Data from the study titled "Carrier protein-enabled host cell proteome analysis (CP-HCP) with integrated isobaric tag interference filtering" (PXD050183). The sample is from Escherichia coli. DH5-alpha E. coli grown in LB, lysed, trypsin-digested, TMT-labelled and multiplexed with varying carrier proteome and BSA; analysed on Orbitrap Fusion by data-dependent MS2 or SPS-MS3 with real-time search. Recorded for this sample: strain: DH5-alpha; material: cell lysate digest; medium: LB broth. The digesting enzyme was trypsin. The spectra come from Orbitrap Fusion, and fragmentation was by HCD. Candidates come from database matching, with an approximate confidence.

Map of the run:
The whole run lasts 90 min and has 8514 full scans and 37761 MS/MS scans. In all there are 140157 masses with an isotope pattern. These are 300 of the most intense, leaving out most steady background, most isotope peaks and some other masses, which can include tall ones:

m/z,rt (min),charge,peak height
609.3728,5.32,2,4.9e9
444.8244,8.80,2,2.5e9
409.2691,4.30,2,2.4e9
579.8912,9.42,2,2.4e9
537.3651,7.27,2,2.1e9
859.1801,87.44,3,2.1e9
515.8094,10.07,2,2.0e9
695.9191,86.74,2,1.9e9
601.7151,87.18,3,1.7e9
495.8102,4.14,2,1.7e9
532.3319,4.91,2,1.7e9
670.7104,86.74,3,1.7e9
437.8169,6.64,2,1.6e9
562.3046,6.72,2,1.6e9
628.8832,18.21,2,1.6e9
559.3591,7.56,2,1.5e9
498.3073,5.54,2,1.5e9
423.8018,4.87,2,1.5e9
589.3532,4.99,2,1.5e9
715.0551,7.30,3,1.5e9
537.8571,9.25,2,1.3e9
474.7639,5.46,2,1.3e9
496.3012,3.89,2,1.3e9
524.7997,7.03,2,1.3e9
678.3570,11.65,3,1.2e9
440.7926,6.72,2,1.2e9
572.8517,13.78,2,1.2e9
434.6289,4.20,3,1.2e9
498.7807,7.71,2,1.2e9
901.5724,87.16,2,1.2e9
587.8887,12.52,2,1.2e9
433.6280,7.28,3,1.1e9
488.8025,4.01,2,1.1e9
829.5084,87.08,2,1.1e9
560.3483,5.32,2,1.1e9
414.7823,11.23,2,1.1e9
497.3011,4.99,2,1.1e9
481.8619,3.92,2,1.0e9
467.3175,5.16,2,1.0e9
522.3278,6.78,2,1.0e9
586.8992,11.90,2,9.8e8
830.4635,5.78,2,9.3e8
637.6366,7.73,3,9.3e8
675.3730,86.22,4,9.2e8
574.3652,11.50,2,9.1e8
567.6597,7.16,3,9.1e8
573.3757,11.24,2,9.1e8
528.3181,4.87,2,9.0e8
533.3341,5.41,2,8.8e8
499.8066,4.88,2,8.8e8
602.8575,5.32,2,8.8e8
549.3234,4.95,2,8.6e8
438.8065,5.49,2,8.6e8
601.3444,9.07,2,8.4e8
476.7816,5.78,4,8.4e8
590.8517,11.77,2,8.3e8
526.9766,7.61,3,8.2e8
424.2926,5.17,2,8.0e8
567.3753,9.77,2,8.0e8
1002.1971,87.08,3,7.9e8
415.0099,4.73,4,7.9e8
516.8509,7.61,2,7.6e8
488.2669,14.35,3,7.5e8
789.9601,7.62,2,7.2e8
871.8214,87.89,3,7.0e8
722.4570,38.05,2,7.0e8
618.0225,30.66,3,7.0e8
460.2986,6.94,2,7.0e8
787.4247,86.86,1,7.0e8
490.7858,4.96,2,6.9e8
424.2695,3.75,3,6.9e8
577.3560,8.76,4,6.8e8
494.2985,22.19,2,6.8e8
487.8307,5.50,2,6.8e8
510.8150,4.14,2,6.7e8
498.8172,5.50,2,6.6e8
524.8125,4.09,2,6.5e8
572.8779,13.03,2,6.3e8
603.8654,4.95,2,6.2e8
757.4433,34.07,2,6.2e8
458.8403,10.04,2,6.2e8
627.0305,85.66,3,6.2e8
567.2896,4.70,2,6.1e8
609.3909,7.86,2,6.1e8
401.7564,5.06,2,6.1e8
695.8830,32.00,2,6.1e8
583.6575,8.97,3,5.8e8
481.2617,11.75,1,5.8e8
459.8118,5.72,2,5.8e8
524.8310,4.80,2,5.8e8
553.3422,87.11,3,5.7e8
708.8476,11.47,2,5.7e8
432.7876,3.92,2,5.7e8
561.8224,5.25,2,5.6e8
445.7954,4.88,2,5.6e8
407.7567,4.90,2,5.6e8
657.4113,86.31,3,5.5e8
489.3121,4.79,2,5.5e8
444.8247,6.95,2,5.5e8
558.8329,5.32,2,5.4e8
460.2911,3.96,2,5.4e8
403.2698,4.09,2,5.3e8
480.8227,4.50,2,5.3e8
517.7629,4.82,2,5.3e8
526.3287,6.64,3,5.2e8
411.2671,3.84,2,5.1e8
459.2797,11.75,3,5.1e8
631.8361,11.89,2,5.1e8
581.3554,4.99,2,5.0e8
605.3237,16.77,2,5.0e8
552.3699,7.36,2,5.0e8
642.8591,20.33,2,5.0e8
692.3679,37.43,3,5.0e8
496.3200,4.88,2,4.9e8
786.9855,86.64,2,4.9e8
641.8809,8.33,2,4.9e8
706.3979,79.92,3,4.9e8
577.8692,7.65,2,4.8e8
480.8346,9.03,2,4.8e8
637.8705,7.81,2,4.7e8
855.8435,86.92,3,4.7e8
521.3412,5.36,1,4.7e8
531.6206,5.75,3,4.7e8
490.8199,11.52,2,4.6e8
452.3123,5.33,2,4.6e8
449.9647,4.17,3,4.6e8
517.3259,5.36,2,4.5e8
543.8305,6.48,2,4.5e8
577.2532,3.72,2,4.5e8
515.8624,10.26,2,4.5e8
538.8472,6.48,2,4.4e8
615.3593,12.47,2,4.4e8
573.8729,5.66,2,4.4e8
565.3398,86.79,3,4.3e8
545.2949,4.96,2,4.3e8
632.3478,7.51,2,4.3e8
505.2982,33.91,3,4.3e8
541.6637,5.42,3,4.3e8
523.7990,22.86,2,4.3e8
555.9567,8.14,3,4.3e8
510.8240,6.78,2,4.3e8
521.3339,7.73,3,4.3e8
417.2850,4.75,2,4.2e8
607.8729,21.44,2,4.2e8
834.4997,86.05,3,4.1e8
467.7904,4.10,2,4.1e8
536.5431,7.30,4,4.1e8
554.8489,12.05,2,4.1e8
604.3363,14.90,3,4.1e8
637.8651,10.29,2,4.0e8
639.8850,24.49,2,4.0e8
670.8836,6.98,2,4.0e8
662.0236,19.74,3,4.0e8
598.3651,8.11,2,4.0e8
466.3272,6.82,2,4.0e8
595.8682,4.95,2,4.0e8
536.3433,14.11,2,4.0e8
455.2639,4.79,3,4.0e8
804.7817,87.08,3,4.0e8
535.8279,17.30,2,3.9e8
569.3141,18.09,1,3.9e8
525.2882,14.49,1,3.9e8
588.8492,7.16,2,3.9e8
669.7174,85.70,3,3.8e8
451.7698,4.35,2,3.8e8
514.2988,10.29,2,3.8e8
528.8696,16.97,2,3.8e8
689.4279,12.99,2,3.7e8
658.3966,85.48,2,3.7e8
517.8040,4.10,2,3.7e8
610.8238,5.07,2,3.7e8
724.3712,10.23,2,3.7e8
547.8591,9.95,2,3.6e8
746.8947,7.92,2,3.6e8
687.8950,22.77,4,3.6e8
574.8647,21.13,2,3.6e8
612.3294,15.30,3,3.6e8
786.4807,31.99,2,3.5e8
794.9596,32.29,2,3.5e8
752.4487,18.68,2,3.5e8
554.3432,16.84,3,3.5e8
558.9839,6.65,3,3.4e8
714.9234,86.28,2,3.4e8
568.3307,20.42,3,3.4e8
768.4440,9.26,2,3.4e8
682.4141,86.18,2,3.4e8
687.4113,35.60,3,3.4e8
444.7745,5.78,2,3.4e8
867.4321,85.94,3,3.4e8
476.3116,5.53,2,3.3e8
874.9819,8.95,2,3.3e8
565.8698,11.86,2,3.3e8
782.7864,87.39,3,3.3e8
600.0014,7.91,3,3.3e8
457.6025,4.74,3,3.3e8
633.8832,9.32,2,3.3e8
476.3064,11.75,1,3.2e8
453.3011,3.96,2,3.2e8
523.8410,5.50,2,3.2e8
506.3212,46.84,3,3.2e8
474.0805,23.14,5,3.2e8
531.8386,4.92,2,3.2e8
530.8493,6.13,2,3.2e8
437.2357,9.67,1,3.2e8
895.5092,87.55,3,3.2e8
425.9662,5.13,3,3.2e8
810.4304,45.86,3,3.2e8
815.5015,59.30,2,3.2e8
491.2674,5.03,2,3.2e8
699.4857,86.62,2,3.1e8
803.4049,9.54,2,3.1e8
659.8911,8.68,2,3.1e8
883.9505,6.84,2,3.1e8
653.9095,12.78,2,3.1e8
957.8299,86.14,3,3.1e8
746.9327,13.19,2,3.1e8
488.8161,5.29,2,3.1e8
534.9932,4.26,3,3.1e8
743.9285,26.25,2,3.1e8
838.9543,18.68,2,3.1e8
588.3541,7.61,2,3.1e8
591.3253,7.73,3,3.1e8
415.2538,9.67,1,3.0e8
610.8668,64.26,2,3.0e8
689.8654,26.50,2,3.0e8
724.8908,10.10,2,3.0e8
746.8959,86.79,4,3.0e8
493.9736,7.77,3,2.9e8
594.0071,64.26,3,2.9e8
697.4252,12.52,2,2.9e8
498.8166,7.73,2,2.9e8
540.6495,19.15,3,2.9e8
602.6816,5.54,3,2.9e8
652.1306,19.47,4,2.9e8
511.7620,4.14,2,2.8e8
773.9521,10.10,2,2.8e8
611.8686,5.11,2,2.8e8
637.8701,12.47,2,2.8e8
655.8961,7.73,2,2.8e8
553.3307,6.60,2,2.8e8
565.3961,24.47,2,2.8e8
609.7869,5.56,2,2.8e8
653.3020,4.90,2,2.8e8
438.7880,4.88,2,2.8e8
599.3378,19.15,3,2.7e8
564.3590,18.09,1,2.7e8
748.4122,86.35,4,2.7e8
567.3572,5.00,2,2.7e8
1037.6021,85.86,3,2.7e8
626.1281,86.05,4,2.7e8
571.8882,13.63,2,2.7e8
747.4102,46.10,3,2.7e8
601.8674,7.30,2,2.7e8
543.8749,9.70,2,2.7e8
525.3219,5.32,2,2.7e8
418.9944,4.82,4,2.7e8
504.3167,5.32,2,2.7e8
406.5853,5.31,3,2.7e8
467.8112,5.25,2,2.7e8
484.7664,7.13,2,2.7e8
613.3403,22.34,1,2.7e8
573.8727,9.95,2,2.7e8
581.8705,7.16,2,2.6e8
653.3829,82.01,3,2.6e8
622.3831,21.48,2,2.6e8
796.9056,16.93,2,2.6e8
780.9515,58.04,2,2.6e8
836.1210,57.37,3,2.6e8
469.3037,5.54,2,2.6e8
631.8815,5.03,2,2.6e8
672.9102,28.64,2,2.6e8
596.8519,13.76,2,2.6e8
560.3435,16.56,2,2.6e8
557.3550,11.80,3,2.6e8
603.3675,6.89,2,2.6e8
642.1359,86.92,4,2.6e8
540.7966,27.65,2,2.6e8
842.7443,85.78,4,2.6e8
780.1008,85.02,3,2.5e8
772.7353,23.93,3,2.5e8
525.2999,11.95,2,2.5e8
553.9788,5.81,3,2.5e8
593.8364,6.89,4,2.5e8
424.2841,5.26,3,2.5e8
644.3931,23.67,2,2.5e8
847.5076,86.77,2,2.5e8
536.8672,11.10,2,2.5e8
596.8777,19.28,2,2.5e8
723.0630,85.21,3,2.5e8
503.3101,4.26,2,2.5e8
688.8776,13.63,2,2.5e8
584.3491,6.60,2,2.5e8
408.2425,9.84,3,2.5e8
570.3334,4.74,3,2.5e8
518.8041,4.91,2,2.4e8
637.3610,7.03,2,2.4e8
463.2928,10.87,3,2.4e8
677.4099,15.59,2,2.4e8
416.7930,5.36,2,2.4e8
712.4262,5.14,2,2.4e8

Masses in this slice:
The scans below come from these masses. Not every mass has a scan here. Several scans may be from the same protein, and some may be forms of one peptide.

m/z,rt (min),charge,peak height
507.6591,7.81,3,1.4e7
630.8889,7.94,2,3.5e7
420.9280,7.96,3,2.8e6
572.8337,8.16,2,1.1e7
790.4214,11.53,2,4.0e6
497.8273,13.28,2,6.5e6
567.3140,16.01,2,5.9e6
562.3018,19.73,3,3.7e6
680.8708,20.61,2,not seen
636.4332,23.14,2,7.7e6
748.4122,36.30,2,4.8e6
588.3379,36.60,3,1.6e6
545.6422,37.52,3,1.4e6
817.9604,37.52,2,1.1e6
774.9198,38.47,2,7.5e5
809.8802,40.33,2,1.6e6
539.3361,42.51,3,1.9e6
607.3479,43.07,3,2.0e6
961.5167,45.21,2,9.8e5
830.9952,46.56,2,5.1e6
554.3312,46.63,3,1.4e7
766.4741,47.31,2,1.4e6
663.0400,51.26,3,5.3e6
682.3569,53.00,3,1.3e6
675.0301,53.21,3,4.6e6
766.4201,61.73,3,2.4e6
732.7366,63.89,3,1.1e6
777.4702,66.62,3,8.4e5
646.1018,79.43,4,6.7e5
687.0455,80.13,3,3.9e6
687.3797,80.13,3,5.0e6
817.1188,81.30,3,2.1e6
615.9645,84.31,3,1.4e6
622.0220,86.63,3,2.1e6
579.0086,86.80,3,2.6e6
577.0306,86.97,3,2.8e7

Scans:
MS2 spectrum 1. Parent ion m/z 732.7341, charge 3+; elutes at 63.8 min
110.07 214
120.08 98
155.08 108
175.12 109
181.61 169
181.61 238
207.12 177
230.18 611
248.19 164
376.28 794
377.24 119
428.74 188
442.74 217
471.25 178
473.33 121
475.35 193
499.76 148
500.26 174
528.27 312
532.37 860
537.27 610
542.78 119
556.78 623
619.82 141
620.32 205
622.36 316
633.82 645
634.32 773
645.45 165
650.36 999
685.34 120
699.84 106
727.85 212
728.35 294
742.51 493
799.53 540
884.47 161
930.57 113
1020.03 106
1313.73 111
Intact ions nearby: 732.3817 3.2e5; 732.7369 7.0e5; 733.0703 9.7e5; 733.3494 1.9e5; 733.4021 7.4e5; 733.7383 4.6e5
Shortlist:
* [TMT6plex]-FC[Carbamidomethyl]IPHGGGGPGMGPIGVK[TMT6plex] (99%)
From: Glycine dehydrogenase (decarboxylating) (gcvP, Q8XD33)
Fragment annotation: 110.07 -> Imm-H; 120.08 -> Imm-F; 155.08 -> int. GP; 376.28 -> y1; 377.24 -> b1; 442.74 -> b5++; 471.25 -> b6++; 475.35 -> y2; 499.76 -> b7++; 500.26 -> b7++ 13C; 528.27 -> b8++; 532.37 -> y3; 537.27 -> b2; 556.78 -> b9++; 622.36 -> a3; 633.82 -> b11++; 634.32 -> b11++ 13C; 645.45 -> y4; 650.36 -> b3; 727.85 -> b13++; 728.35 -> b13++ 13C; 742.51 -> y5; 799.53 -> y6; 884.47 -> b5; 930.57 -> y7

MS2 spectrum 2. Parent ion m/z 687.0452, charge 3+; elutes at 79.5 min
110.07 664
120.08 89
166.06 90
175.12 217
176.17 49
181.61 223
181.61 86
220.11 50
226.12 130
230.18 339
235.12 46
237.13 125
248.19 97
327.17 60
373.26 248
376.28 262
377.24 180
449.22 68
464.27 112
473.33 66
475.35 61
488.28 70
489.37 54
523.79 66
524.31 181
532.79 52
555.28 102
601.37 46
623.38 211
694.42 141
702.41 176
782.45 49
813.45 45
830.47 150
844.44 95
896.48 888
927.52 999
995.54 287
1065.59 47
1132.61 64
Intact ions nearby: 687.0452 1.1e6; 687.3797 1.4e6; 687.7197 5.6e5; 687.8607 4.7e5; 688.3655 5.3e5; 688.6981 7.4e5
Shortlist:
* [TMT6plex]-FFVASDVHPQTLDVVR (99%)
From: Glycine dehydrogenase (decarboxylating) (gcvP, Q8XD33)
Fragment annotation: 110.07 -> Imm-H; 120.08 -> Imm-F; 175.12 -> y1; 226.12 -> int. PQ; 235.12 -> int. HP; 237.13 -> int. VH; 327.17 -> int. PQT; 373.26 -> y3; 377.24 -> b1; 464.27 -> y8++; 488.28 -> y4; 523.79 -> y9-H2O++; 524.31 -> b2; 532.79 -> y9++; 555.28 -> int. PQTLD; 601.37 -> y5; 623.38 -> b3; 694.42 -> b4; 702.41 -> y6; 813.45 -> y7-NH3; 830.47 -> y7; 896.48 -> b6; 927.52 -> y8; 995.54 -> b7; 1132.61 -> b8

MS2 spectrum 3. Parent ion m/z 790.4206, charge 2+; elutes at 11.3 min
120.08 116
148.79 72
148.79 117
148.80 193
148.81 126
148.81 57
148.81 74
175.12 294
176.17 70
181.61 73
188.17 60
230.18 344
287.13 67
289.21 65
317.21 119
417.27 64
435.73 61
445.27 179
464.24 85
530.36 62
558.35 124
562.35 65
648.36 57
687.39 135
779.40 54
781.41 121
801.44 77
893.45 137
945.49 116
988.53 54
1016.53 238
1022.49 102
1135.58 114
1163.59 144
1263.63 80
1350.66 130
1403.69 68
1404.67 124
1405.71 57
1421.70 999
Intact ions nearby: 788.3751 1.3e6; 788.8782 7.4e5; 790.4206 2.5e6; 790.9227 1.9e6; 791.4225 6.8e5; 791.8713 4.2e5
Shortlist:
* [TMT6plex]-SQLENSGAFIER (99%)
From: Glycine dehydrogenase (decarboxylating) (gcvP, Q8XD33)
Fragment annotation: 120.08 -> Imm-F; 175.12 -> y1; 287.13 -> y2-NH3; 317.21 -> b1; 417.27 -> a2; 445.27 -> b2; 530.36 -> a3; 558.35 -> b3; 687.39 -> b4; 779.40 -> y7; 781.41 -> precursor-H2O++; 801.44 -> b5; 893.45 -> y8; 945.49 -> b7; 988.53 -> a8; 1016.53 -> b8; 1022.49 -> y9; 1135.58 -> y10; 1163.59 -> b9; 1263.63 -> y11; 1405.71 -> b11

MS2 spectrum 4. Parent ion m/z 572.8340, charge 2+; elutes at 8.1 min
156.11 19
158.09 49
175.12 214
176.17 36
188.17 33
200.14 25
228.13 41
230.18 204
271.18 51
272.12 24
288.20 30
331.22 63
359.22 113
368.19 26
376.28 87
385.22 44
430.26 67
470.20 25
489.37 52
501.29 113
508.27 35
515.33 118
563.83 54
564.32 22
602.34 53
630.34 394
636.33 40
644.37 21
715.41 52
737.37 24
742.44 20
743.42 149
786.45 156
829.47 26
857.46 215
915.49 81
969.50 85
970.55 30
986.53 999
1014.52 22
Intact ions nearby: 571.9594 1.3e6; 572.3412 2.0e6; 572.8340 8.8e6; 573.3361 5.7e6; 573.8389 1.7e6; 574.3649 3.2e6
Shortlist:
* [TMT6plex]-EAAEINLR (99%)
From: Glycine dehydrogenase (decarboxylating) (gcvP, Q8XD33)
Fragment annotation: 158.09 -> y1-NH3; 175.12 -> y1; 200.14 -> int. IN-CO; 228.13 -> int. IN; 271.18 -> y2-NH3; 272.12 -> int. AAE; 288.20 -> y2; 331.22 -> a1; 359.22 -> b1; 385.22 -> y3-NH3; 430.26 -> b2; 501.29 -> b3; 515.33 -> y4; 563.83 -> precursor-H2O++; 564.32 -> precursor-NH3++; 602.34 -> a4; 630.34 -> b4; 644.37 -> y5; 715.41 -> y6; 743.42 -> b5; 786.45 -> y7; 829.47 -> a6; 857.46 -> b6; 970.55 -> b7

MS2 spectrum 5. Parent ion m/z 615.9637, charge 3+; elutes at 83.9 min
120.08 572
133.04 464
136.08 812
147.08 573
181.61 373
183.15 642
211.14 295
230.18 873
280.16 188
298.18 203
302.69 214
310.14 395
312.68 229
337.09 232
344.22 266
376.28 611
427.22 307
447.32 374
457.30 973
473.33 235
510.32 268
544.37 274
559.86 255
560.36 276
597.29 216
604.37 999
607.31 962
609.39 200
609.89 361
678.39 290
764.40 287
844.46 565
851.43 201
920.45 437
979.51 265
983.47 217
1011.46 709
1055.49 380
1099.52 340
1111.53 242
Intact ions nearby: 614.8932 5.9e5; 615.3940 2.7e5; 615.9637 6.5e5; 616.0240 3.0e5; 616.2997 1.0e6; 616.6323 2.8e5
Shortlist:
* [TMT6plex]-NLFC[Carbamidomethyl]SC[Carbamidomethyl]VPISEYQ (99%)
From: Glycine dehydrogenase (decarboxylating) (gcvP, Q8XD33)
Fragment annotation: 120.08 -> Imm-F; 133.04 -> Imm-C(cam); 136.08 -> Imm-Y; 147.08 -> y1; 280.16 -> int. PIS-H2O; 298.18 -> int. PIS; 310.14 -> y2; 344.22 -> b1; 427.22 -> int. PISE; 457.30 -> b2; 604.37 -> b3; 764.40 -> b4; 851.43 -> b5; 983.47 -> a6; 1011.46 -> b6

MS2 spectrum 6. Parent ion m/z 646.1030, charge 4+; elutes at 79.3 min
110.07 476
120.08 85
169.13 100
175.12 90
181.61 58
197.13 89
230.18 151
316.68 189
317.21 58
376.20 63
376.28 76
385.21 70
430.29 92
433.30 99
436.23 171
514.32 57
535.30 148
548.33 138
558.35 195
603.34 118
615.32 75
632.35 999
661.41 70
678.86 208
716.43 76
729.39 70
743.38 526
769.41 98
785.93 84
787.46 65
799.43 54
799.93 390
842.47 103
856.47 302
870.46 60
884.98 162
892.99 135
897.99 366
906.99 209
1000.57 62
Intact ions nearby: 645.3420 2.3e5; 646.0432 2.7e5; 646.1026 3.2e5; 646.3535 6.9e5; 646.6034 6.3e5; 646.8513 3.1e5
Shortlist:
* [TMT6plex]-SIQPAMLRDDEILTHPVFNR (99%)
From: Glycine dehydrogenase (decarboxylating) (gcvP, Q8XD33)
Fragment annotation: 110.07 -> Imm-H; 120.08 -> Imm-F; 169.13 -> int. PV-CO; 175.12 -> y1; 197.13 -> int. PV; 316.68 -> y5++; 317.21 -> b1; 385.21 -> y6++; 430.29 -> b2; 436.23 -> y3; 535.30 -> y4; 558.35 -> b3; 615.32 -> y5-NH3; 632.35 -> y5; 678.86 -> b10++; 743.38 -> b11++; 769.41 -> y6; 799.93 -> b12++; 856.47 -> b13++; 870.46 -> y7; 897.99 -> b14-H2O++; 906.99 -> b14++

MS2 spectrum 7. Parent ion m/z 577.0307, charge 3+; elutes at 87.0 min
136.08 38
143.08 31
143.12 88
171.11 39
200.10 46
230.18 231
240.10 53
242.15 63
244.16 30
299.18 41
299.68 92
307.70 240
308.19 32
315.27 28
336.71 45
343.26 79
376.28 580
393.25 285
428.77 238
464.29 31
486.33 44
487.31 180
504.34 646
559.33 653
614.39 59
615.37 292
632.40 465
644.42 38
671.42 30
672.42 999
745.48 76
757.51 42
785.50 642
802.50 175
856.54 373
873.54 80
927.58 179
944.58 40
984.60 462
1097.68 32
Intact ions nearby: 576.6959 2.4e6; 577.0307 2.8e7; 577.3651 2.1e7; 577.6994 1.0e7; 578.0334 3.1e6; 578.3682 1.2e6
Shortlist:
* [TMT6plex]-LTDILAAGLQQK[TMT6plex] (99%)
From: Glycine dehydrogenase (decarboxylating) (gcvP, Q8XD33)
Fragment annotation: 143.08 -> int. AA; 143.12 -> int. GL-CO; 171.11 -> int. GL; 200.10 -> int. AAG; 242.15 -> int. LQ; 244.16 -> y2-NH3++; 308.19 -> y3-NH3++; 315.27 -> a1; 343.26 -> b1; 376.28 -> y1; 486.33 -> y2-H2O; 487.31 -> y2-NH3; 504.34 -> y2; 559.33 -> b3; 614.39 -> y3-H2O; 615.37 -> y3-NH3; 632.40 -> y3; 644.42 -> a4; 672.42 -> b4; 745.48 -> y4; 757.51 -> a5; 785.50 -> b5; 802.50 -> y5; 856.54 -> b6; 873.54 -> y6; 927.58 -> b7; 944.58 -> y7; 984.60 -> b8; 1097.68 -> b9

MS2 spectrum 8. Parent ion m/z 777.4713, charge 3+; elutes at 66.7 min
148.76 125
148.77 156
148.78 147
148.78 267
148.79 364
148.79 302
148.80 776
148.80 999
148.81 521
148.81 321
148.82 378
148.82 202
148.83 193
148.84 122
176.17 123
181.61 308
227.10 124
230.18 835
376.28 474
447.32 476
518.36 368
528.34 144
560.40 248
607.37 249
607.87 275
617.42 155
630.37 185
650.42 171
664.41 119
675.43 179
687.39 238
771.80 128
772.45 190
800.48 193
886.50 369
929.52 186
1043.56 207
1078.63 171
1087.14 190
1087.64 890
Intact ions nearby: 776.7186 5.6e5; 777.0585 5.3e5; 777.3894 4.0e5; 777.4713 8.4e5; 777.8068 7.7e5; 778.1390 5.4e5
Shortlist:
* [TMT6plex]-PLK[TMT6plex]EETGISELDIAK[TMT6plex] (90%)
From: Glycine dehydrogenase (decarboxylating) (gcvP, Q8XD33)
Fragment annotation: 376.28 -> y1; 447.32 -> y2; 528.34 -> b5++; 560.40 -> y3; 607.37 -> b7++; 607.87 -> b7++ 13C; 675.43 -> y4; 771.80 -> precursor-NH3+++

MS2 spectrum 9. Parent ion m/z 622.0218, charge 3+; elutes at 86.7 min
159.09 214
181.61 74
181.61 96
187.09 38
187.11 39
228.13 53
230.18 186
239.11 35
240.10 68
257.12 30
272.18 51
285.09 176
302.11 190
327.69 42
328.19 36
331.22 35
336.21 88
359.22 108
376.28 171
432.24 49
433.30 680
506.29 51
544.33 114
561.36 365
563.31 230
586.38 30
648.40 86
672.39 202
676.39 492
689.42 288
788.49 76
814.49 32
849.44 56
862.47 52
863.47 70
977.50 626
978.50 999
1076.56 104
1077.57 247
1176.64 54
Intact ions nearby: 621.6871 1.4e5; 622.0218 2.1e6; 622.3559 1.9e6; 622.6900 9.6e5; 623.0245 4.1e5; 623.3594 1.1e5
Shortlist:
* [TMT6plex]-EFGLWDVVQQGK[TMT6plex] (99%)
From: Autoinducer 2-binding protein LsrB (lsrB, Q8XAY9)
Fragment annotation: 159.09 -> Imm-W; 331.22 -> a1; 359.22 -> b1; 376.28 -> y1; 433.30 -> y2; 506.29 -> b2; 544.33 -> y3-NH3; 561.36 -> y3; 563.31 -> b3; 648.40 -> a4; 672.39 -> y4-NH3; 676.39 -> b4; 689.42 -> y4; 788.49 -> y5; 862.47 -> b5; 977.50 -> b6; 1076.56 -> b7

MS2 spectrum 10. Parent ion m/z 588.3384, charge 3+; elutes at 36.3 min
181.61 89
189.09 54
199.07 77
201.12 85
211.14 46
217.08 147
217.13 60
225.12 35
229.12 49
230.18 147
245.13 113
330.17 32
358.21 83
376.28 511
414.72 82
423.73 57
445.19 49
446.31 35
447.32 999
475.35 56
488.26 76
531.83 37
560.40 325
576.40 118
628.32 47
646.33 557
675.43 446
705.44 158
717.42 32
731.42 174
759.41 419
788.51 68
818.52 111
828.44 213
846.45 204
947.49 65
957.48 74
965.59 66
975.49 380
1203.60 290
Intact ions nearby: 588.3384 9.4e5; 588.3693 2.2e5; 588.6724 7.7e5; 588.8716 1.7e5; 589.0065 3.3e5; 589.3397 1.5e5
Against scan 8, the neutral mass is about 567.40 Da lighter. The peaks in common include that scan's y1, y2, y3 and y4.
Shortlist:
* [TMT6plex]-EETGISELDIAK[TMT6plex] (99%)
From: Glycine dehydrogenase (decarboxylating) (gcvP, Q8XD33)
Fragment annotation: 189.09 -> int. SE-CO; 199.07 -> int. SE-H2O; 201.12 -> int. IS; 217.08 -> int. SE; 229.12 -> int. LD; 330.17 -> int. ISE; 376.28 -> y1; 447.32 -> y2; 488.26 -> b2; 560.40 -> y3; 628.32 -> b4-H2O; 646.33 -> b4; 675.43 -> y4; 731.42 -> a5; 759.41 -> b5; 788.51 -> y5; 828.44 -> b6-H2O; 846.45 -> b6; 947.49 -> a7; 957.48 -> b7-H2O; 975.49 -> b7; 1203.60 -> b9

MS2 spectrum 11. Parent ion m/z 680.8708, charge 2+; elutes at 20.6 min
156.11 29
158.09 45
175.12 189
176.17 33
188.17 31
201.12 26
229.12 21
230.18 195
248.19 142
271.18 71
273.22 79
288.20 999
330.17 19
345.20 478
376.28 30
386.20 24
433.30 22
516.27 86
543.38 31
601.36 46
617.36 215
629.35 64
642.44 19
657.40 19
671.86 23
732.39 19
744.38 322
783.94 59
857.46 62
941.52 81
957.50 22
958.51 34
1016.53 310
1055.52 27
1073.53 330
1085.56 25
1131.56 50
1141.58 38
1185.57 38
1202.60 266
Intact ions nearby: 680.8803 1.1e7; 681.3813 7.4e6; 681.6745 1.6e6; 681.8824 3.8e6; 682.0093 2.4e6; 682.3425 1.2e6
Shortlist:
* [TMT6plex]-N[Deamidated]GNIDLTDLR (99%)
From: Glycine dehydrogenase (decarboxylating) (gcvP, Q8XD33)
Fragment annotation: 158.09 -> y1-NH3; 175.12 -> y1; 201.12 -> int. ID-CO; 229.12 -> int. ID; 271.18 -> y2-NH3; 288.20 -> y2; 330.17 -> int. DLT; 345.20 -> b1; 386.20 -> y3-NH3; 516.27 -> b3; 601.36 -> a4; 617.36 -> y5; 629.35 -> b4; 671.86 -> precursor-H2O++; 732.39 -> y6; 744.38 -> b5; 857.46 -> b6; 941.52 -> y8-H2O; 958.51 -> b7; 1016.53 -> y9; 1055.52 -> b8-H2O; 1073.53 -> b8

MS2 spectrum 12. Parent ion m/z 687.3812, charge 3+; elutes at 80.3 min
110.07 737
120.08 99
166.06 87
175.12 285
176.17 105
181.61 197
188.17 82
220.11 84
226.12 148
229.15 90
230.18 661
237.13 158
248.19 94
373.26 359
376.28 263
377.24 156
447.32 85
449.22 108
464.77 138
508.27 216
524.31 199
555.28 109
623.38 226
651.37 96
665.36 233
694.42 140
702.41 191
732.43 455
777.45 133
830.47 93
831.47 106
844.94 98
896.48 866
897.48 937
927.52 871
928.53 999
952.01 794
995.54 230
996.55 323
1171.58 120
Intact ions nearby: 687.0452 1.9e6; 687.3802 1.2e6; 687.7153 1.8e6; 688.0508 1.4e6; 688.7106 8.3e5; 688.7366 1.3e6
Shortlist:
* [TMT6plex]-FFVASDVHPQTLDVVR with an M+1 precursor (85%)
* something unlisted (15%)
From: Glycine dehydrogenase (decarboxylating) (gcvP, Q8XD33)
Fragment annotation: 110.07 -> Imm-H; 120.08 -> Imm-F; 175.12 -> y1; 373.26 -> y3; 377.24 -> b1; 449.22 -> int. DVHP; 524.31 -> b2; 555.28 -> int. PQTLD; 623.38 -> b3; 694.42 -> b4; 702.41 -> y6; 830.47 -> y7; 831.47 -> y7 13C; 896.48 -> b6; 897.48 -> b6 13C; 927.52 -> y8; 928.53 -> y8 13C; 995.54 -> b7; 996.55 -> b7 13C

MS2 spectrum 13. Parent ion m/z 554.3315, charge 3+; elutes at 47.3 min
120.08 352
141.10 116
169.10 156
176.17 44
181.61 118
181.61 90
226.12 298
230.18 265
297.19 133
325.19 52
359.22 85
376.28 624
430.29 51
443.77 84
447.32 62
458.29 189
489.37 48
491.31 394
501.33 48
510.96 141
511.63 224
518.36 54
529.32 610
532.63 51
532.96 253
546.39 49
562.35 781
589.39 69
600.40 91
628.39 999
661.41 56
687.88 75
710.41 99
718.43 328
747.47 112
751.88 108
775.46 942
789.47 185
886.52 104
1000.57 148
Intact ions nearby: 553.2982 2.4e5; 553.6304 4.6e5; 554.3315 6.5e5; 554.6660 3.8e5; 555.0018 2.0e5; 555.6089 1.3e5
Shortlist:
* [TMT6plex]-EVAVFPAGVADK[TMT6plex] (99%)
From: Glycine dehydrogenase (decarboxylating) (gcvP, Q8XD33)
Fragment annotation: 120.08 -> Imm-F; 141.10 -> int. PA-CO; 169.10 -> int. PA; 359.22 -> b1; 376.28 -> y1; 430.29 -> a2; 443.77 -> y7++; 458.29 -> b2; 491.31 -> y2; 501.33 -> a3; 529.32 -> b3; 562.35 -> y3; 600.40 -> a4; 628.39 -> b4; 661.41 -> y4; 718.43 -> y5; 747.47 -> a5; 775.46 -> b5; 789.47 -> y6; 886.52 -> y7; 1000.57 -> b8

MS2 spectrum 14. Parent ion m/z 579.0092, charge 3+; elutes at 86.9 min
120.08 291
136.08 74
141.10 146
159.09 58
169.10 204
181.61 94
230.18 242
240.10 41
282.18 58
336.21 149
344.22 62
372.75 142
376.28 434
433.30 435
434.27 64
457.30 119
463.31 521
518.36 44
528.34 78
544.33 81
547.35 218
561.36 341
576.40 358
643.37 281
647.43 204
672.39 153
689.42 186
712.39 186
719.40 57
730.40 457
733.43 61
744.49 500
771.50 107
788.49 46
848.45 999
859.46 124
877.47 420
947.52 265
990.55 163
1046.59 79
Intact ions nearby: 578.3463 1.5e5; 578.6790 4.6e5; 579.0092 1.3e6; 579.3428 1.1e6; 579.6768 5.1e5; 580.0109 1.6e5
Relative to scan 9, this peptide measures about 129.04 Da lighter. Recurring here: scan 9's y1, y2, y3, y4 and y5. Moved by the same mass: that scan's b3 to 434.27 (b2 here), b4 to 547.35 (b3 here), b5 to 733.43 (b4 here), b6 to 848.45 (b5 here), b7 to 947.52 (b6 here).
Shortlist:
* [TMT6plex]-FGLWDVVQQGK[TMT6plex] (99%)
From: Autoinducer 2-binding protein LsrB (lsrB, Q8XAY9)
Fragment annotation: 120.08 -> Imm-F; 159.09 -> Imm-W; 376.28 -> y1; 433.30 -> y2; 434.27 -> b2; 544.33 -> y3-NH3; 547.35 -> b3; 561.36 -> y3; 672.39 -> y4-NH3; 689.42 -> y4; 733.43 -> b4; 788.49 -> y5; 848.45 -> b5; 947.52 -> b6; 1046.59 -> b7

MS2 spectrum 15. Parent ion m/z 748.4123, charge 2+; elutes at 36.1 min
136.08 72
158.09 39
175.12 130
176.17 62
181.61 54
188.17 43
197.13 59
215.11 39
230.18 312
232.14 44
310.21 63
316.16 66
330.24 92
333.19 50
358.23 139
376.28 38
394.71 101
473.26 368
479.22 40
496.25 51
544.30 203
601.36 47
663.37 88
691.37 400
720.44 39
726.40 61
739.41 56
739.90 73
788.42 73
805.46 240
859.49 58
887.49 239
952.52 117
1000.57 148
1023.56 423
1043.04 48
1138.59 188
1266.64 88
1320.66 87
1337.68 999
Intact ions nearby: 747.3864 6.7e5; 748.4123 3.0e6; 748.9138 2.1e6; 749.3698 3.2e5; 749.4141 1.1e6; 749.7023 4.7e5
Shortlist:
* [TMT6plex]-QDAFPVLYTGR (99%)
From: Glycine dehydrogenase (decarboxylating) (gcvP, Q8XD33)
Fragment annotation: 136.08 -> Imm-Y; 158.09 -> y1-NH3; 175.12 -> y1; 197.13 -> int. PV; 215.11 -> y2-NH3; 232.14 -> y2; 310.21 -> int. PVL; 316.16 -> y3-NH3; 333.19 -> y3; 479.22 -> y4-NH3; 496.25 -> y4; 691.37 -> b4; 739.41 -> precursor-H2O++; 739.90 -> precursor-NH3++; 805.46 -> y7; 859.49 -> a6; 887.49 -> b6; 952.52 -> y8; 1000.57 -> b7; 1023.56 -> y9; 1138.59 -> y10

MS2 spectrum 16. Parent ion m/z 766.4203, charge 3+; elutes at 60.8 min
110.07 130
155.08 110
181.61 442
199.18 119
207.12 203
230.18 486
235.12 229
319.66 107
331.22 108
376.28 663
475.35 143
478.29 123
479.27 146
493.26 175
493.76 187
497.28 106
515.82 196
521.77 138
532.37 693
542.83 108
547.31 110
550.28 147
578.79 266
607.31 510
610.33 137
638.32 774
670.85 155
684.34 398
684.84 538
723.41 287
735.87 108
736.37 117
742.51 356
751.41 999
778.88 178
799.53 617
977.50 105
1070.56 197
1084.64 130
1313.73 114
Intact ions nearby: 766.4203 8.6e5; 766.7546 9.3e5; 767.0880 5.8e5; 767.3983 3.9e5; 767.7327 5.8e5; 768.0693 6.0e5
Relative to scan 1, this peptide measures about 101.06 Da heavier. The peaks in common include scan 1's y1, y2, y3, y5 and y6. Shifted by that mass, divided by the ion's charge: scan 1's b1 to 478.29 (b2 here), b2 to 638.32 (b3 here), b3 to 751.41 (b4 here), b5++ to 493.26 (b6++ here), b6++ to 521.77 (b7++ here).
Shortlist:
* [TMT6plex]-TFC[Carbamidomethyl]IPHGGGGPGMGPIGVK[TMT6plex] (99%)
From: Glycine dehydrogenase (decarboxylating) (gcvP, Q8XD33)
Fragment annotation: 110.07 -> Imm-H; 155.08 -> int. GP; 207.12 -> int. PH-CO; 235.12 -> int. PH; 331.22 -> b1; 376.28 -> y1; 475.35 -> y2; 478.29 -> b2; 493.26 -> b6++; 493.76 -> b6++ 13C; 521.77 -> b7++; 532.37 -> y3; 542.83 -> y9++; 550.28 -> b8++; 578.79 -> b9++; 607.31 -> b10++; 610.33 -> a3; 638.32 -> b3; 684.34 -> b12++; 684.84 -> b12++ 13C; 723.41 -> a4; 742.51 -> y5; 751.41 -> b4; 799.53 -> y6; 1084.64 -> y9

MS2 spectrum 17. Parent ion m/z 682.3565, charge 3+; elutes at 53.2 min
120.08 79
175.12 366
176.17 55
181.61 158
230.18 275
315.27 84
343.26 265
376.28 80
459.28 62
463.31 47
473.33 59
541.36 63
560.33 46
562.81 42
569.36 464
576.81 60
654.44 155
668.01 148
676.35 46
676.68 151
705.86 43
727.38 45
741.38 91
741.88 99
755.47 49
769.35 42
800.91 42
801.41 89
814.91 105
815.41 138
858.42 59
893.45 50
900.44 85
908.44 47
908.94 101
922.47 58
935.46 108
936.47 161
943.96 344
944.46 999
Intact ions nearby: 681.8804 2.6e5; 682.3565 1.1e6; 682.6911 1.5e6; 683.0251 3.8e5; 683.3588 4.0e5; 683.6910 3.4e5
Shortlist:
* [TMT6plex]-TQTLSQLENSGAFIER and a sodium ion in place of a proton (+21.982 Da), position not fixed by the fragments (40%)
* something unlisted (60%)
From: Glycine dehydrogenase (decarboxylating) (gcvP, Q8XD33), if the peptide is right
Fragment annotation: 120.08 -> Imm-F; 175.12 -> y1; 459.28 -> b2; 560.33 -> b3; 676.35 -> precursor-H2O+++; 676.68 -> precursor-NH3+++; 893.45 -> y8

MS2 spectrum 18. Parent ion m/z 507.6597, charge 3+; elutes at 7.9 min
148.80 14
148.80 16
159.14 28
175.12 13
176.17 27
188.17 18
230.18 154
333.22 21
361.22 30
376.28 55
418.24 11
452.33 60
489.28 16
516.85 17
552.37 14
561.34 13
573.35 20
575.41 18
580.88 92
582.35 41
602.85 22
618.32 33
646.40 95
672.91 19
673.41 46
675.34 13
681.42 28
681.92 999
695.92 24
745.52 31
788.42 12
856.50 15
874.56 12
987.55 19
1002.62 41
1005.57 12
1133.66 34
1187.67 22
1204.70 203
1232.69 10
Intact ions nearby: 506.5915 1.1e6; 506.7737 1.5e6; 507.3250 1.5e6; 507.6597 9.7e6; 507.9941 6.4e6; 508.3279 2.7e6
Shortlist:
* [TMT6plex]-MGAEGLK[TMT6plex]K[TMT6plex] (99%)
From: Glycine dehydrogenase (decarboxylating) (gcvP, Q8XD33)
Fragment annotation: 333.22 -> a1; 361.22 -> b1; 376.28 -> y1; 418.24 -> b2; 452.33 -> y4++; 489.28 -> b3; 516.85 -> y5++; 552.37 -> y6++; 573.35 -> b7++; 580.88 -> y7++; 618.32 -> b4; 675.34 -> b5; 788.42 -> b6

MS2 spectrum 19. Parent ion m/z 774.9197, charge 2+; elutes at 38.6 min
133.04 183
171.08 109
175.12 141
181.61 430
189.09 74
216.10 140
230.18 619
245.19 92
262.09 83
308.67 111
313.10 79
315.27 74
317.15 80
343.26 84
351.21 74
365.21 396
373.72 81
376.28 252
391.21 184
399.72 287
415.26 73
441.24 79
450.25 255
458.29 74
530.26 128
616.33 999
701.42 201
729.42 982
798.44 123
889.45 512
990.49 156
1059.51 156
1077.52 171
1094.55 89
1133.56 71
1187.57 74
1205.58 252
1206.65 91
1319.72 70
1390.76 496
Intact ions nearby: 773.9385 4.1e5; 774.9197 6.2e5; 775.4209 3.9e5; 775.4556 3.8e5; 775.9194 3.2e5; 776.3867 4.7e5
Shortlist:
* [TMT6plex]-ANSNIC[Carbamidomethyl]TSQVLL (99%)
From: Glycine dehydrogenase (decarboxylating) (gcvP, Q8XD33)
Fragment annotation: 133.04 -> Imm-C(cam); 171.08 -> int. TS-H2O; 189.09 -> int. TS; 216.10 -> int. SQ; 245.19 -> y2; 262.09 -> int. C[Carbamidomethyl]T; 317.15 -> int. TSQ; 415.26 -> b2; 616.33 -> b4; 701.42 -> a5; 729.42 -> b5; 889.45 -> b6; 990.49 -> b7; 1059.51 -> b8-H2O; 1077.52 -> b8; 1187.57 -> b9-H2O; 1205.58 -> b9

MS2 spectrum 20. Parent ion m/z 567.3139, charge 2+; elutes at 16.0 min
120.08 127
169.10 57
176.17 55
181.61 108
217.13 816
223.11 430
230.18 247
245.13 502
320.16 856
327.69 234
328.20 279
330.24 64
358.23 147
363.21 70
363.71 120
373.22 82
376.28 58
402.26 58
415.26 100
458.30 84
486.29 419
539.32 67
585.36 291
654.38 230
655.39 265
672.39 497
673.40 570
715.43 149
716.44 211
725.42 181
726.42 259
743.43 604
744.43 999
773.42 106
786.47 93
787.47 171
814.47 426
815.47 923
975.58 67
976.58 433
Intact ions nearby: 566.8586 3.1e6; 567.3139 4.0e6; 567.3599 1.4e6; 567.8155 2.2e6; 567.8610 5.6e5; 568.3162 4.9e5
Shortlist:
* [TMT6plex]-QGAVSAAPFG (99%)
From: Glycine dehydrogenase (decarboxylating) (gcvP, Q8XD33)
Fragment annotation: 120.08 -> Imm-F; 223.11 -> y2; 320.16 -> y3; 330.24 -> a1; 358.23 -> b1; 415.26 -> b2; 458.30 -> a3; 486.29 -> b3; 585.36 -> b4; 654.38 -> b5-H2O; 672.39 -> b5; 715.43 -> a6; 725.42 -> b6-H2O; 743.43 -> b6; 786.47 -> a7; 814.47 -> b7

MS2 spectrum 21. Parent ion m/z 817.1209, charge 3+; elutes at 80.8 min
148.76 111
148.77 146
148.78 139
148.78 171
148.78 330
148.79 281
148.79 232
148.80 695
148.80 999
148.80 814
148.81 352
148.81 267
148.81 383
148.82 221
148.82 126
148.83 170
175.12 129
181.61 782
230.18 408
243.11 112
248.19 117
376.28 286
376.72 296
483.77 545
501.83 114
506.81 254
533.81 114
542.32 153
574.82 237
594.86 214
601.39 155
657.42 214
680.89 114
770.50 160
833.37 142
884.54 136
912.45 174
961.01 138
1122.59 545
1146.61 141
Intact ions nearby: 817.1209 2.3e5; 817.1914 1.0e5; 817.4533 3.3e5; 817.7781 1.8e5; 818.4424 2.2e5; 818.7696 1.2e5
Shortlist:
* [TMT6plex]-KDLALNQAMIPLGSC[Carbamidomethyl]TMK[TMT6plex] (65%)
* K[TMT6plex]DLALNQAMIPLGSC[Carbamidomethyl]TMK[TMT6plex] (20%)
* something unlisted (15%)
The fragments leave the site open.
From: Glycine dehydrogenase (decarboxylating) (gcvP, Q8XD33)
Fragment annotation, assuming the first: 376.28 -> y1; 506.81 -> b7++; 533.81 -> b8-NH3++; 542.32 -> b8++; 657.42 -> b4; 770.50 -> b5; 884.54 -> b6; 912.45 -> y6; 1122.59 -> y8

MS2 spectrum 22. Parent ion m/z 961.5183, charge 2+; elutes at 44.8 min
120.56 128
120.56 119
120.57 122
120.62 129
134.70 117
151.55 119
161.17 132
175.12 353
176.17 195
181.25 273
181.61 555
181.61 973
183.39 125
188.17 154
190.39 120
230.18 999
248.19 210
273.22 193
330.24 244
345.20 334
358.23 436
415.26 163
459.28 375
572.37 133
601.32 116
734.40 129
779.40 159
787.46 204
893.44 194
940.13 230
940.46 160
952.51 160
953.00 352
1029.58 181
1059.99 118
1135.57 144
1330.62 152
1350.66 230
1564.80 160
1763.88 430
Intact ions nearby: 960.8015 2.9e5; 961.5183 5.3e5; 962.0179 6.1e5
Against scan 3, this peptide measures about 342.20 Da heavier. Shared peaks include scan 3's y1, y7, y8 and y10. Moved by the same mass: that scan's b2 to 787.46 (b5 here), b4 to 1029.58 (b7 here).
Shortlist:
* [TMT6plex]-QTLSQLENSGAFIER (99%)
From: Glycine dehydrogenase (decarboxylating) (gcvP, Q8XD33)
Fragment annotation: 175.12 -> y1; 330.24 -> a1; 358.23 -> b1; 459.28 -> b2; 572.37 -> b3; 779.40 -> y7; 787.46 -> b5; 893.44 -> y8; 952.51 -> precursor-H2O++; 953.00 -> precursor-NH3++; 1029.58 -> b7; 1135.57 -> y10; 1350.66 -> y12; 1564.80 -> y14

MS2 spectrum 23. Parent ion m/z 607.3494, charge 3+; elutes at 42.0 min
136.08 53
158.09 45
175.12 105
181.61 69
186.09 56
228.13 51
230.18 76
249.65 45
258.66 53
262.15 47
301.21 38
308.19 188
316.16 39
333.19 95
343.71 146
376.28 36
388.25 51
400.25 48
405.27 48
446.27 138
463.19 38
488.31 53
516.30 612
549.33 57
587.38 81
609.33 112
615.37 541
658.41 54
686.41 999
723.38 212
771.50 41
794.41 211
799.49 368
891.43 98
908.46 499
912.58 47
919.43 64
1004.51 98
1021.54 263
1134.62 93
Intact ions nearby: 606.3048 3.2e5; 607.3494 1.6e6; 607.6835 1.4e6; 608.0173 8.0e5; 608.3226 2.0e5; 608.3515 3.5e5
Shortlist:
* [TMT6plex]-ASQVAILNANYIASR (99%)
From: Glycine dehydrogenase (decarboxylating) (gcvP, Q8XD33)
Fragment annotation: 136.08 -> Imm-Y; 158.09 -> y1-NH3; 175.12 -> y1; 186.09 -> int. NA; 228.13 -> int. QV; 262.15 -> y2; 316.16 -> y3-NH3; 333.19 -> y3; 446.27 -> y4; 463.19 -> int. NANY; 609.33 -> y5; 615.37 -> b4; 686.41 -> b5; 723.38 -> y6; 771.50 -> a6; 794.41 -> y7; 799.49 -> b6; 891.43 -> y8-NH3; 908.46 -> y8; 912.58 -> b7; 1004.51 -> y9-NH3; 1021.54 -> y9; 1134.62 -> y10

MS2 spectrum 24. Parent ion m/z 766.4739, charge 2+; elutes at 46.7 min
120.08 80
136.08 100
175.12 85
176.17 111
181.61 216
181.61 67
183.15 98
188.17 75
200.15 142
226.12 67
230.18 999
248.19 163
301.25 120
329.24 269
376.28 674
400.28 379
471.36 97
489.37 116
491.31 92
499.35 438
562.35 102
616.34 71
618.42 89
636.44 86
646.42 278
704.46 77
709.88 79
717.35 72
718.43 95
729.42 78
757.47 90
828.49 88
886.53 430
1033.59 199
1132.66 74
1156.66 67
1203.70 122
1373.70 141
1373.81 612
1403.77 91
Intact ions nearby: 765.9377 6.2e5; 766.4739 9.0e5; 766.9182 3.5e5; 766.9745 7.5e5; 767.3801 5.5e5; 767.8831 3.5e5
Against scan 13, this peptide measures about 129.04 Da lighter. Shared peaks include that scan's y1, y2, y3, y5 and y7. Shifted by that mass: that scan's b2 to 329.24 (b1 here), b3 to 400.28 (b2 here), b4 to 499.35 (b3 here), b5 to 646.42 (b4 here).
Shortlist:
* [TMT6plex]-VAVFPAGVADK[TMT6plex] (99%)
From: Glycine dehydrogenase (decarboxylating) (gcvP, Q8XD33)
Fragment annotation: 120.08 -> Imm-F; 301.25 -> a1; 329.24 -> b1; 376.28 -> y1; 400.28 -> b2; 471.36 -> a3; 491.31 -> y2; 499.35 -> b3; 562.35 -> y3; 618.42 -> a4; 646.42 -> b4; 718.43 -> y5; 757.47 -> precursor-H2O++; 886.53 -> y7; 1033.59 -> y8; 1132.66 -> y9; 1156.66 -> b10; 1203.70 -> y10

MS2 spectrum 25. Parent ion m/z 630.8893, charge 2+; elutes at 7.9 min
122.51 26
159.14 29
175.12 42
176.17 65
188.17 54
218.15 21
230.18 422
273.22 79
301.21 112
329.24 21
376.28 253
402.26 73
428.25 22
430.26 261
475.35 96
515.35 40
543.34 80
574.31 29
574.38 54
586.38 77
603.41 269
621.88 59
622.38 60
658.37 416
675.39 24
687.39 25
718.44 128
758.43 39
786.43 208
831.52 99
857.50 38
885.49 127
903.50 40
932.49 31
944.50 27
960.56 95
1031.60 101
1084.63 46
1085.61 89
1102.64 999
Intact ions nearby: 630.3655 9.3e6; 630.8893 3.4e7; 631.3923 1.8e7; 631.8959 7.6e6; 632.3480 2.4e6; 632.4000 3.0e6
Shortlist:
* [TMT6plex]-AEIDQVK[TMT6plex] (99%)
From: Glycine dehydrogenase (decarboxylating) (gcvP, Q8XD33)
Fragment annotation: 273.22 -> a1; 301.21 -> b1; 376.28 -> y1; 402.26 -> a2; 430.26 -> b2; 475.35 -> y2; 515.35 -> a3; 543.34 -> b3; 586.38 -> y3-NH3; 603.41 -> y3; 621.88 -> precursor-H2O++; 622.38 -> precursor-NH3++; 658.37 -> b4; 718.44 -> y4; 758.43 -> a5; 786.43 -> b5; 831.52 -> y5; 857.50 -> a6; 885.49 -> b6; 960.56 -> y6

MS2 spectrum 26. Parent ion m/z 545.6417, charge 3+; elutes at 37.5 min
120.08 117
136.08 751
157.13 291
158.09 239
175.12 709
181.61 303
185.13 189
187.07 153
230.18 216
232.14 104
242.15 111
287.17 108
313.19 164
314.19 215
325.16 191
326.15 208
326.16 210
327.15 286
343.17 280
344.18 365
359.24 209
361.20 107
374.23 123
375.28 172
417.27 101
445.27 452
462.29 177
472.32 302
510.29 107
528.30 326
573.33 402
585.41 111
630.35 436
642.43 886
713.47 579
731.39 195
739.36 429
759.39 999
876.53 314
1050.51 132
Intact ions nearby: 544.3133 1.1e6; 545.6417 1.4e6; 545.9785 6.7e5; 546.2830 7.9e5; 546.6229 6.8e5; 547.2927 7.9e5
Shortlist:
* [TMT6plex]-SGAQGEYAGLLAIR (99%)
From: Glycine dehydrogenase (decarboxylating) (gcvP, Q8XD33)
Fragment annotation: 136.08 -> Imm-Y; 157.13 -> int. LA-CO; 158.09 -> y1-NH3; 175.12 -> y1; 185.13 -> int. LA; 187.07 -> int. GE; 242.15 -> int. AGL; 359.24 -> y3; 445.27 -> b3; 472.32 -> y4; 573.33 -> b4; 585.41 -> y5; 630.35 -> b5; 642.43 -> y6; 713.47 -> y7; 731.39 -> a6; 759.39 -> b6; 876.53 -> y8; 1050.51 -> b9

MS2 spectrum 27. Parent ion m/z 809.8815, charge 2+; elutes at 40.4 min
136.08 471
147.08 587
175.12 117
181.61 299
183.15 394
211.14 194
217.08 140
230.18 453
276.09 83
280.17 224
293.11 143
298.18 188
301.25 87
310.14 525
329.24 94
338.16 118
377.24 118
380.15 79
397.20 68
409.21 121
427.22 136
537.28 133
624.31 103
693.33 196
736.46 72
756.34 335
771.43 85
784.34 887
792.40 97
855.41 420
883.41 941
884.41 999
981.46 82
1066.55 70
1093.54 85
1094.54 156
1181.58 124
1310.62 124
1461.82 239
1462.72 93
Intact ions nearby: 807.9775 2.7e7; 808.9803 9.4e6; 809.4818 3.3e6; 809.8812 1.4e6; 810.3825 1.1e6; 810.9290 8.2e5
Against scan 5, the neutral mass is about 227.12 Da lighter. The peaks in common include that scan's y1 and y2. Shifted by that mass: that scan's b3 to 377.24 (b1 here), b4 to 537.28 (b2 here), b5 to 624.31 (b3 here), b6 to 784.34 (b4 here).
Shortlist:
* [TMT6plex]-FC[Carbamidomethyl]SC[Carbamidomethyl]VPISEYQ (99%)
From: Glycine dehydrogenase (decarboxylating) (gcvP, Q8XD33)
Fragment annotation: 136.08 -> Imm-Y; 147.08 -> y1; 183.15 -> int. PI-CO; 211.14 -> int. PI; 217.08 -> int. SE; 280.17 -> int. PIS-H2O; 293.11 -> y2-NH3; 298.18 -> int. PIS; 310.14 -> y2; 377.24 -> b1; 380.15 -> int. SEY; 427.22 -> int. PISE; 537.28 -> b2; 624.31 -> b3; 756.34 -> a4; 784.34 -> b4; 855.41 -> a5; 883.41 -> b5; 884.41 -> b5 13C; 1093.54 -> b7

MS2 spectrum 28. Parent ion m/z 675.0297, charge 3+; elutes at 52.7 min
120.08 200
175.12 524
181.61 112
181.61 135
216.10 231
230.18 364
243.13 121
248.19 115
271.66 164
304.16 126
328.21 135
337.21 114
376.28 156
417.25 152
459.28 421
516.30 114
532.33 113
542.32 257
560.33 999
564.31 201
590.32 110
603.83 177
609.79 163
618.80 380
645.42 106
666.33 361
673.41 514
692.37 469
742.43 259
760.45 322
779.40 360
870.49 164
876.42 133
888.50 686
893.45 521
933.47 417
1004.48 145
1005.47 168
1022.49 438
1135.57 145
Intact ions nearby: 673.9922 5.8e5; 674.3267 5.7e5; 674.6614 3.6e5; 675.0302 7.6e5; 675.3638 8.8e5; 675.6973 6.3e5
Against scan 22, this peptide measures about 101.05 Da heavier. Shared peaks include scan 22's y1, y7, y8 and y10. Moved by the same mass: that scan's b3 to 673.41 (b4 here), b5 to 888.50 (b6 here).
Shortlist:
* [TMT6plex]-TQTLSQLENSGAFIER (99%)
From: Glycine dehydrogenase (decarboxylating) (gcvP, Q8XD33)
Fragment annotation: 120.08 -> Imm-F; 175.12 -> y1; 216.10 -> int. SQ; 243.13 -> int. LE; 304.16 -> y2; 417.25 -> y3; 564.31 -> y4; 673.41 -> b4; 692.37 -> y6; 742.43 -> b5-H2O; 760.45 -> b5; 779.40 -> y7; 870.49 -> b6-H2O; 876.42 -> y8-NH3; 888.50 -> b6; 893.45 -> y8; 1004.48 -> y9-H2O; 1005.47 -> y9-NH3; 1022.49 -> y9; 1135.57 -> y10

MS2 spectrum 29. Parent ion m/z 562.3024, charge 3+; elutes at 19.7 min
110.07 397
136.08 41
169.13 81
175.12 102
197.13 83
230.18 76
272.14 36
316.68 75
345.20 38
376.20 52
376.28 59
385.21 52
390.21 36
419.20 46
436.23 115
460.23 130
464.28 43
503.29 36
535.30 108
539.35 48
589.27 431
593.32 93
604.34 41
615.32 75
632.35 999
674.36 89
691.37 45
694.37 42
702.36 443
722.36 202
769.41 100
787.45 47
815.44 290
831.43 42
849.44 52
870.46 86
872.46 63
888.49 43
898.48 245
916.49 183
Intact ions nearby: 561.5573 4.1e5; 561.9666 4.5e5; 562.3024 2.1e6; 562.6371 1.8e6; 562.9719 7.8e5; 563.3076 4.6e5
Compared with scan 6, this peptide measures about 896.50 Da lighter. The peaks in common include scan 6's y1, y3, y4, y5, y5++, y6, y6++ and y7.
Shortlist:
* [TMT6plex]-DDEILTHPVFNR (99%)
From: Glycine dehydrogenase (decarboxylating) (gcvP, Q8XD33)
Fragment annotation: 110.07 -> Imm-H; 169.13 -> int. PV-CO; 175.12 -> y1; 197.13 -> int. PV; 272.14 -> y2-NH3; 316.68 -> y5++; 385.21 -> y6++; 419.20 -> y3-NH3; 436.23 -> y3; 535.30 -> y4; 589.27 -> b3; 615.32 -> y5-NH3; 632.35 -> y5; 702.36 -> b4; 769.41 -> y6; 815.44 -> b5; 870.46 -> y7; 888.49 -> a6; 898.48 -> b6-H2O; 916.49 -> b6

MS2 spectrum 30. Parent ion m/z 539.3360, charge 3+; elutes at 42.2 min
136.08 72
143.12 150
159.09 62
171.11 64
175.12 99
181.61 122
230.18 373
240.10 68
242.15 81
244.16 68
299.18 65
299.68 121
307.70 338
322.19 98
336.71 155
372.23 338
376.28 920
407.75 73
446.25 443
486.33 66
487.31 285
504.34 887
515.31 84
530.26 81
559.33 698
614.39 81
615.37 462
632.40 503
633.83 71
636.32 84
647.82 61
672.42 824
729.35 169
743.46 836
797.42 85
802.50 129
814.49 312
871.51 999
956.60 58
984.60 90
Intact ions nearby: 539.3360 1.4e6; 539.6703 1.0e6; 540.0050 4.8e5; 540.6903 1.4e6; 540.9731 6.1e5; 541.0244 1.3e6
Relative to scan 7, this peptide measures about 113.08 Da lighter. The peaks in common include scan 7's y1, y2, y3 and y5. Moved by the same mass: scan 7's b3 to 446.25 (b2 here), b4 to 559.33 (b3 here), b5 to 672.42 (b4 here), b6 to 743.46 (b5 here), b7 to 814.49 (b6 here).
Shortlist:
* [TMT6plex]-TDILAAGLQQK[TMT6plex] (99%)
From: Glycine dehydrogenase (decarboxylating) (gcvP, Q8XD33)
Fragment annotation: 143.12 -> int. GL-CO; 171.11 -> int. GL; 242.15 -> int. LQ; 244.16 -> y2-NH3++; 376.28 -> y1; 446.25 -> b2; 486.33 -> y2-H2O; 487.31 -> y2-NH3; 504.34 -> y2; 559.33 -> b3; 614.39 -> y3-H2O; 615.37 -> y3-NH3; 632.40 -> y3; 672.42 -> b4; 743.46 -> b5; 802.50 -> y5; 814.49 -> b6; 871.51 -> b7; 956.60 -> a8; 984.60 -> b8

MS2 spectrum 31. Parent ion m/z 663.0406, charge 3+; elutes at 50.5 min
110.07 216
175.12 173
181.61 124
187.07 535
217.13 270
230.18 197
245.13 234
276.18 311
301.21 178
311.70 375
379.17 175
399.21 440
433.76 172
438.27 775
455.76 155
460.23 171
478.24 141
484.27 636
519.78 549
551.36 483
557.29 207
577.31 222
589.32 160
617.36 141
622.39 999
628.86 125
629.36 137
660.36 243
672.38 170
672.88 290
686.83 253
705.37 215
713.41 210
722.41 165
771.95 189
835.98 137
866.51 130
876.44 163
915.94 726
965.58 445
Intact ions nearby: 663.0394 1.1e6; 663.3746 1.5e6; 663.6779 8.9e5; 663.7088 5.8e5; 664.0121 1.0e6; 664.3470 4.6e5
Shortlist:
* [TMT6plex]-AHLAPFVPGHSVVQIEG (99%)
From: Glycine dehydrogenase (decarboxylating) (gcvP, Q8XD33)
Fragment annotation: 110.07 -> Imm-H; 187.07 -> y2-H2O; 217.13 -> int. PF-CO; 245.13 -> int. PF; 276.18 -> b3++; 301.21 -> b1; 311.70 -> b4++; 433.76 -> b6++; 438.27 -> b2; 551.36 -> b3; 622.39 -> b4; 628.86 -> b10++; 629.36 -> b10++ 13C; 672.38 -> b11++; 866.51 -> b6; 965.58 -> b7

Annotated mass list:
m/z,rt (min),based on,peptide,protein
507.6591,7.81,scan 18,[TMT6plex]-MGAEGLK[TMT6plex]K[TMT6plex],gcvP
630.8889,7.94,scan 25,[TMT6plex]-AEIDQVK[TMT6plex],gcvP
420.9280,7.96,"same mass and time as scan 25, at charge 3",[TMT6plex]-AEIDQVK[TMT6plex],gcvP
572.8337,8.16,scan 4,[TMT6plex]-EAAEINLR,gcvP
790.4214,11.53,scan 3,[TMT6plex]-SQLENSGAFIER,gcvP
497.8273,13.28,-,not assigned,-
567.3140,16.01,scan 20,[TMT6plex]-QGAVSAAPFG,gcvP
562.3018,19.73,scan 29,[TMT6plex]-DDEILTHPVFNR,gcvP
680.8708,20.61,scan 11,[TMT6plex]-N[Deamidated]GNIDLTDLR,gcvP
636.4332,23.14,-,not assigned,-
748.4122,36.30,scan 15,[TMT6plex]-QDAFPVLYTGR,gcvP
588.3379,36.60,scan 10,[TMT6plex]-EETGISELDIAK[TMT6plex],gcvP
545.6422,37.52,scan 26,[TMT6plex]-SGAQGEYAGLLAIR,gcvP
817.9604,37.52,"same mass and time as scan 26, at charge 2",[TMT6plex]-SGAQGEYAGLLAIR,gcvP
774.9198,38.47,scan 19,[TMT6plex]-ANSNIC[Carbamidomethyl]TSQVLL,gcvP
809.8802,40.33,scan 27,[TMT6plex]-FC[Carbamidomethyl]SC[Carbamidomethyl]VPISEYQ,gcvP
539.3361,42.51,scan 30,[TMT6plex]-TDILAAGLQQK[TMT6plex],gcvP
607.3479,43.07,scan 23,[TMT6plex]-ASQVAILNANYIASR,gcvP
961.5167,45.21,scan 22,[TMT6plex]-QTLSQLENSGAFIER,gcvP
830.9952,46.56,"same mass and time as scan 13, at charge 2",[TMT6plex]-EVAVFPAGVADK[TMT6plex],gcvP
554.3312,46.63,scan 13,[TMT6plex]-EVAVFPAGVADK[TMT6plex],gcvP
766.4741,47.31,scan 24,[TMT6plex]-VAVFPAGVADK[TMT6plex],gcvP
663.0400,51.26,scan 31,[TMT6plex]-AHLAPFVPGHSVVQIEG,gcvP
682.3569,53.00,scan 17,"[TMT6plex]-TQTLSQLENSGAFIER, carrying a sodium ion in place of a proton (+21.982 Da) at an undetermined site (only a guess)","gcvP, if the peptide is right"
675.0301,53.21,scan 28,[TMT6plex]-TQTLSQLENSGAFIER,gcvP
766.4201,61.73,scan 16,[TMT6plex]-TFC[Carbamidomethyl]IPHGGGGPGMGPIGVK[TMT6plex],gcvP
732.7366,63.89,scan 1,[TMT6plex]-FC[Carbamidomethyl]IPHGGGGPGMGPIGVK[TMT6plex],gcvP
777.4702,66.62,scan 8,[TMT6plex]-PLK[TMT6plex]EETGISELDIAK[TMT6plex],gcvP
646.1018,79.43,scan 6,[TMT6plex]-SIQPAMLRDDEILTHPVFNR,gcvP
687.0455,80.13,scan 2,[TMT6plex]-FFVASDVHPQTLDVVR,gcvP
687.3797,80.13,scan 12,[TMT6plex]-FFVASDVHPQTLDVVR with an M+1 precursor,gcvP
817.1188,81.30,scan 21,[TMT6plex]-KDLALNQAMIPLGSC[Carbamidomethyl]TMK[TMT6plex] (site uncertain),gcvP
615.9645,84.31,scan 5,[TMT6plex]-NLFC[Carbamidomethyl]SC[Carbamidomethyl]VPISEYQ,gcvP
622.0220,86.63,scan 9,[TMT6plex]-EFGLWDVVQQGK[TMT6plex],lsrB
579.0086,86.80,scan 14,[TMT6plex]-FGLWDVVQQGK[TMT6plex],lsrB
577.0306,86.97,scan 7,[TMT6plex]-LTDILAAGLQQK[TMT6plex],gcvP

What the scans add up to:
- Scans 1, 2, 3, 4, 5, 6, 7, 8, 10, 11, 12, 13, 15, 16, 18, 19, 20, 21, 22, 23, 24, 25, 26, 27, 28, 29, 30 and 31: 27 peptides of Glycine dehydrogenase (decarboxylating) (gcvP, Q8XD33). These scans cover residues 2-17, 173-188, 330-341, 367-378, 406-413, 462-481, 498-515, 571-584, 627-636, 709-744, 749-758, 773-795, 797-807, 821-835, 880-886, 918-929 and 945-957 of its 957 residues. Scan 17 may belong here too.
- Scans 9 and 14: 2 peptides of Autoinducer 2-binding protein LsrB (lsrB, Q8XAY9). These scans cover residues 262-273 of its 340 residues.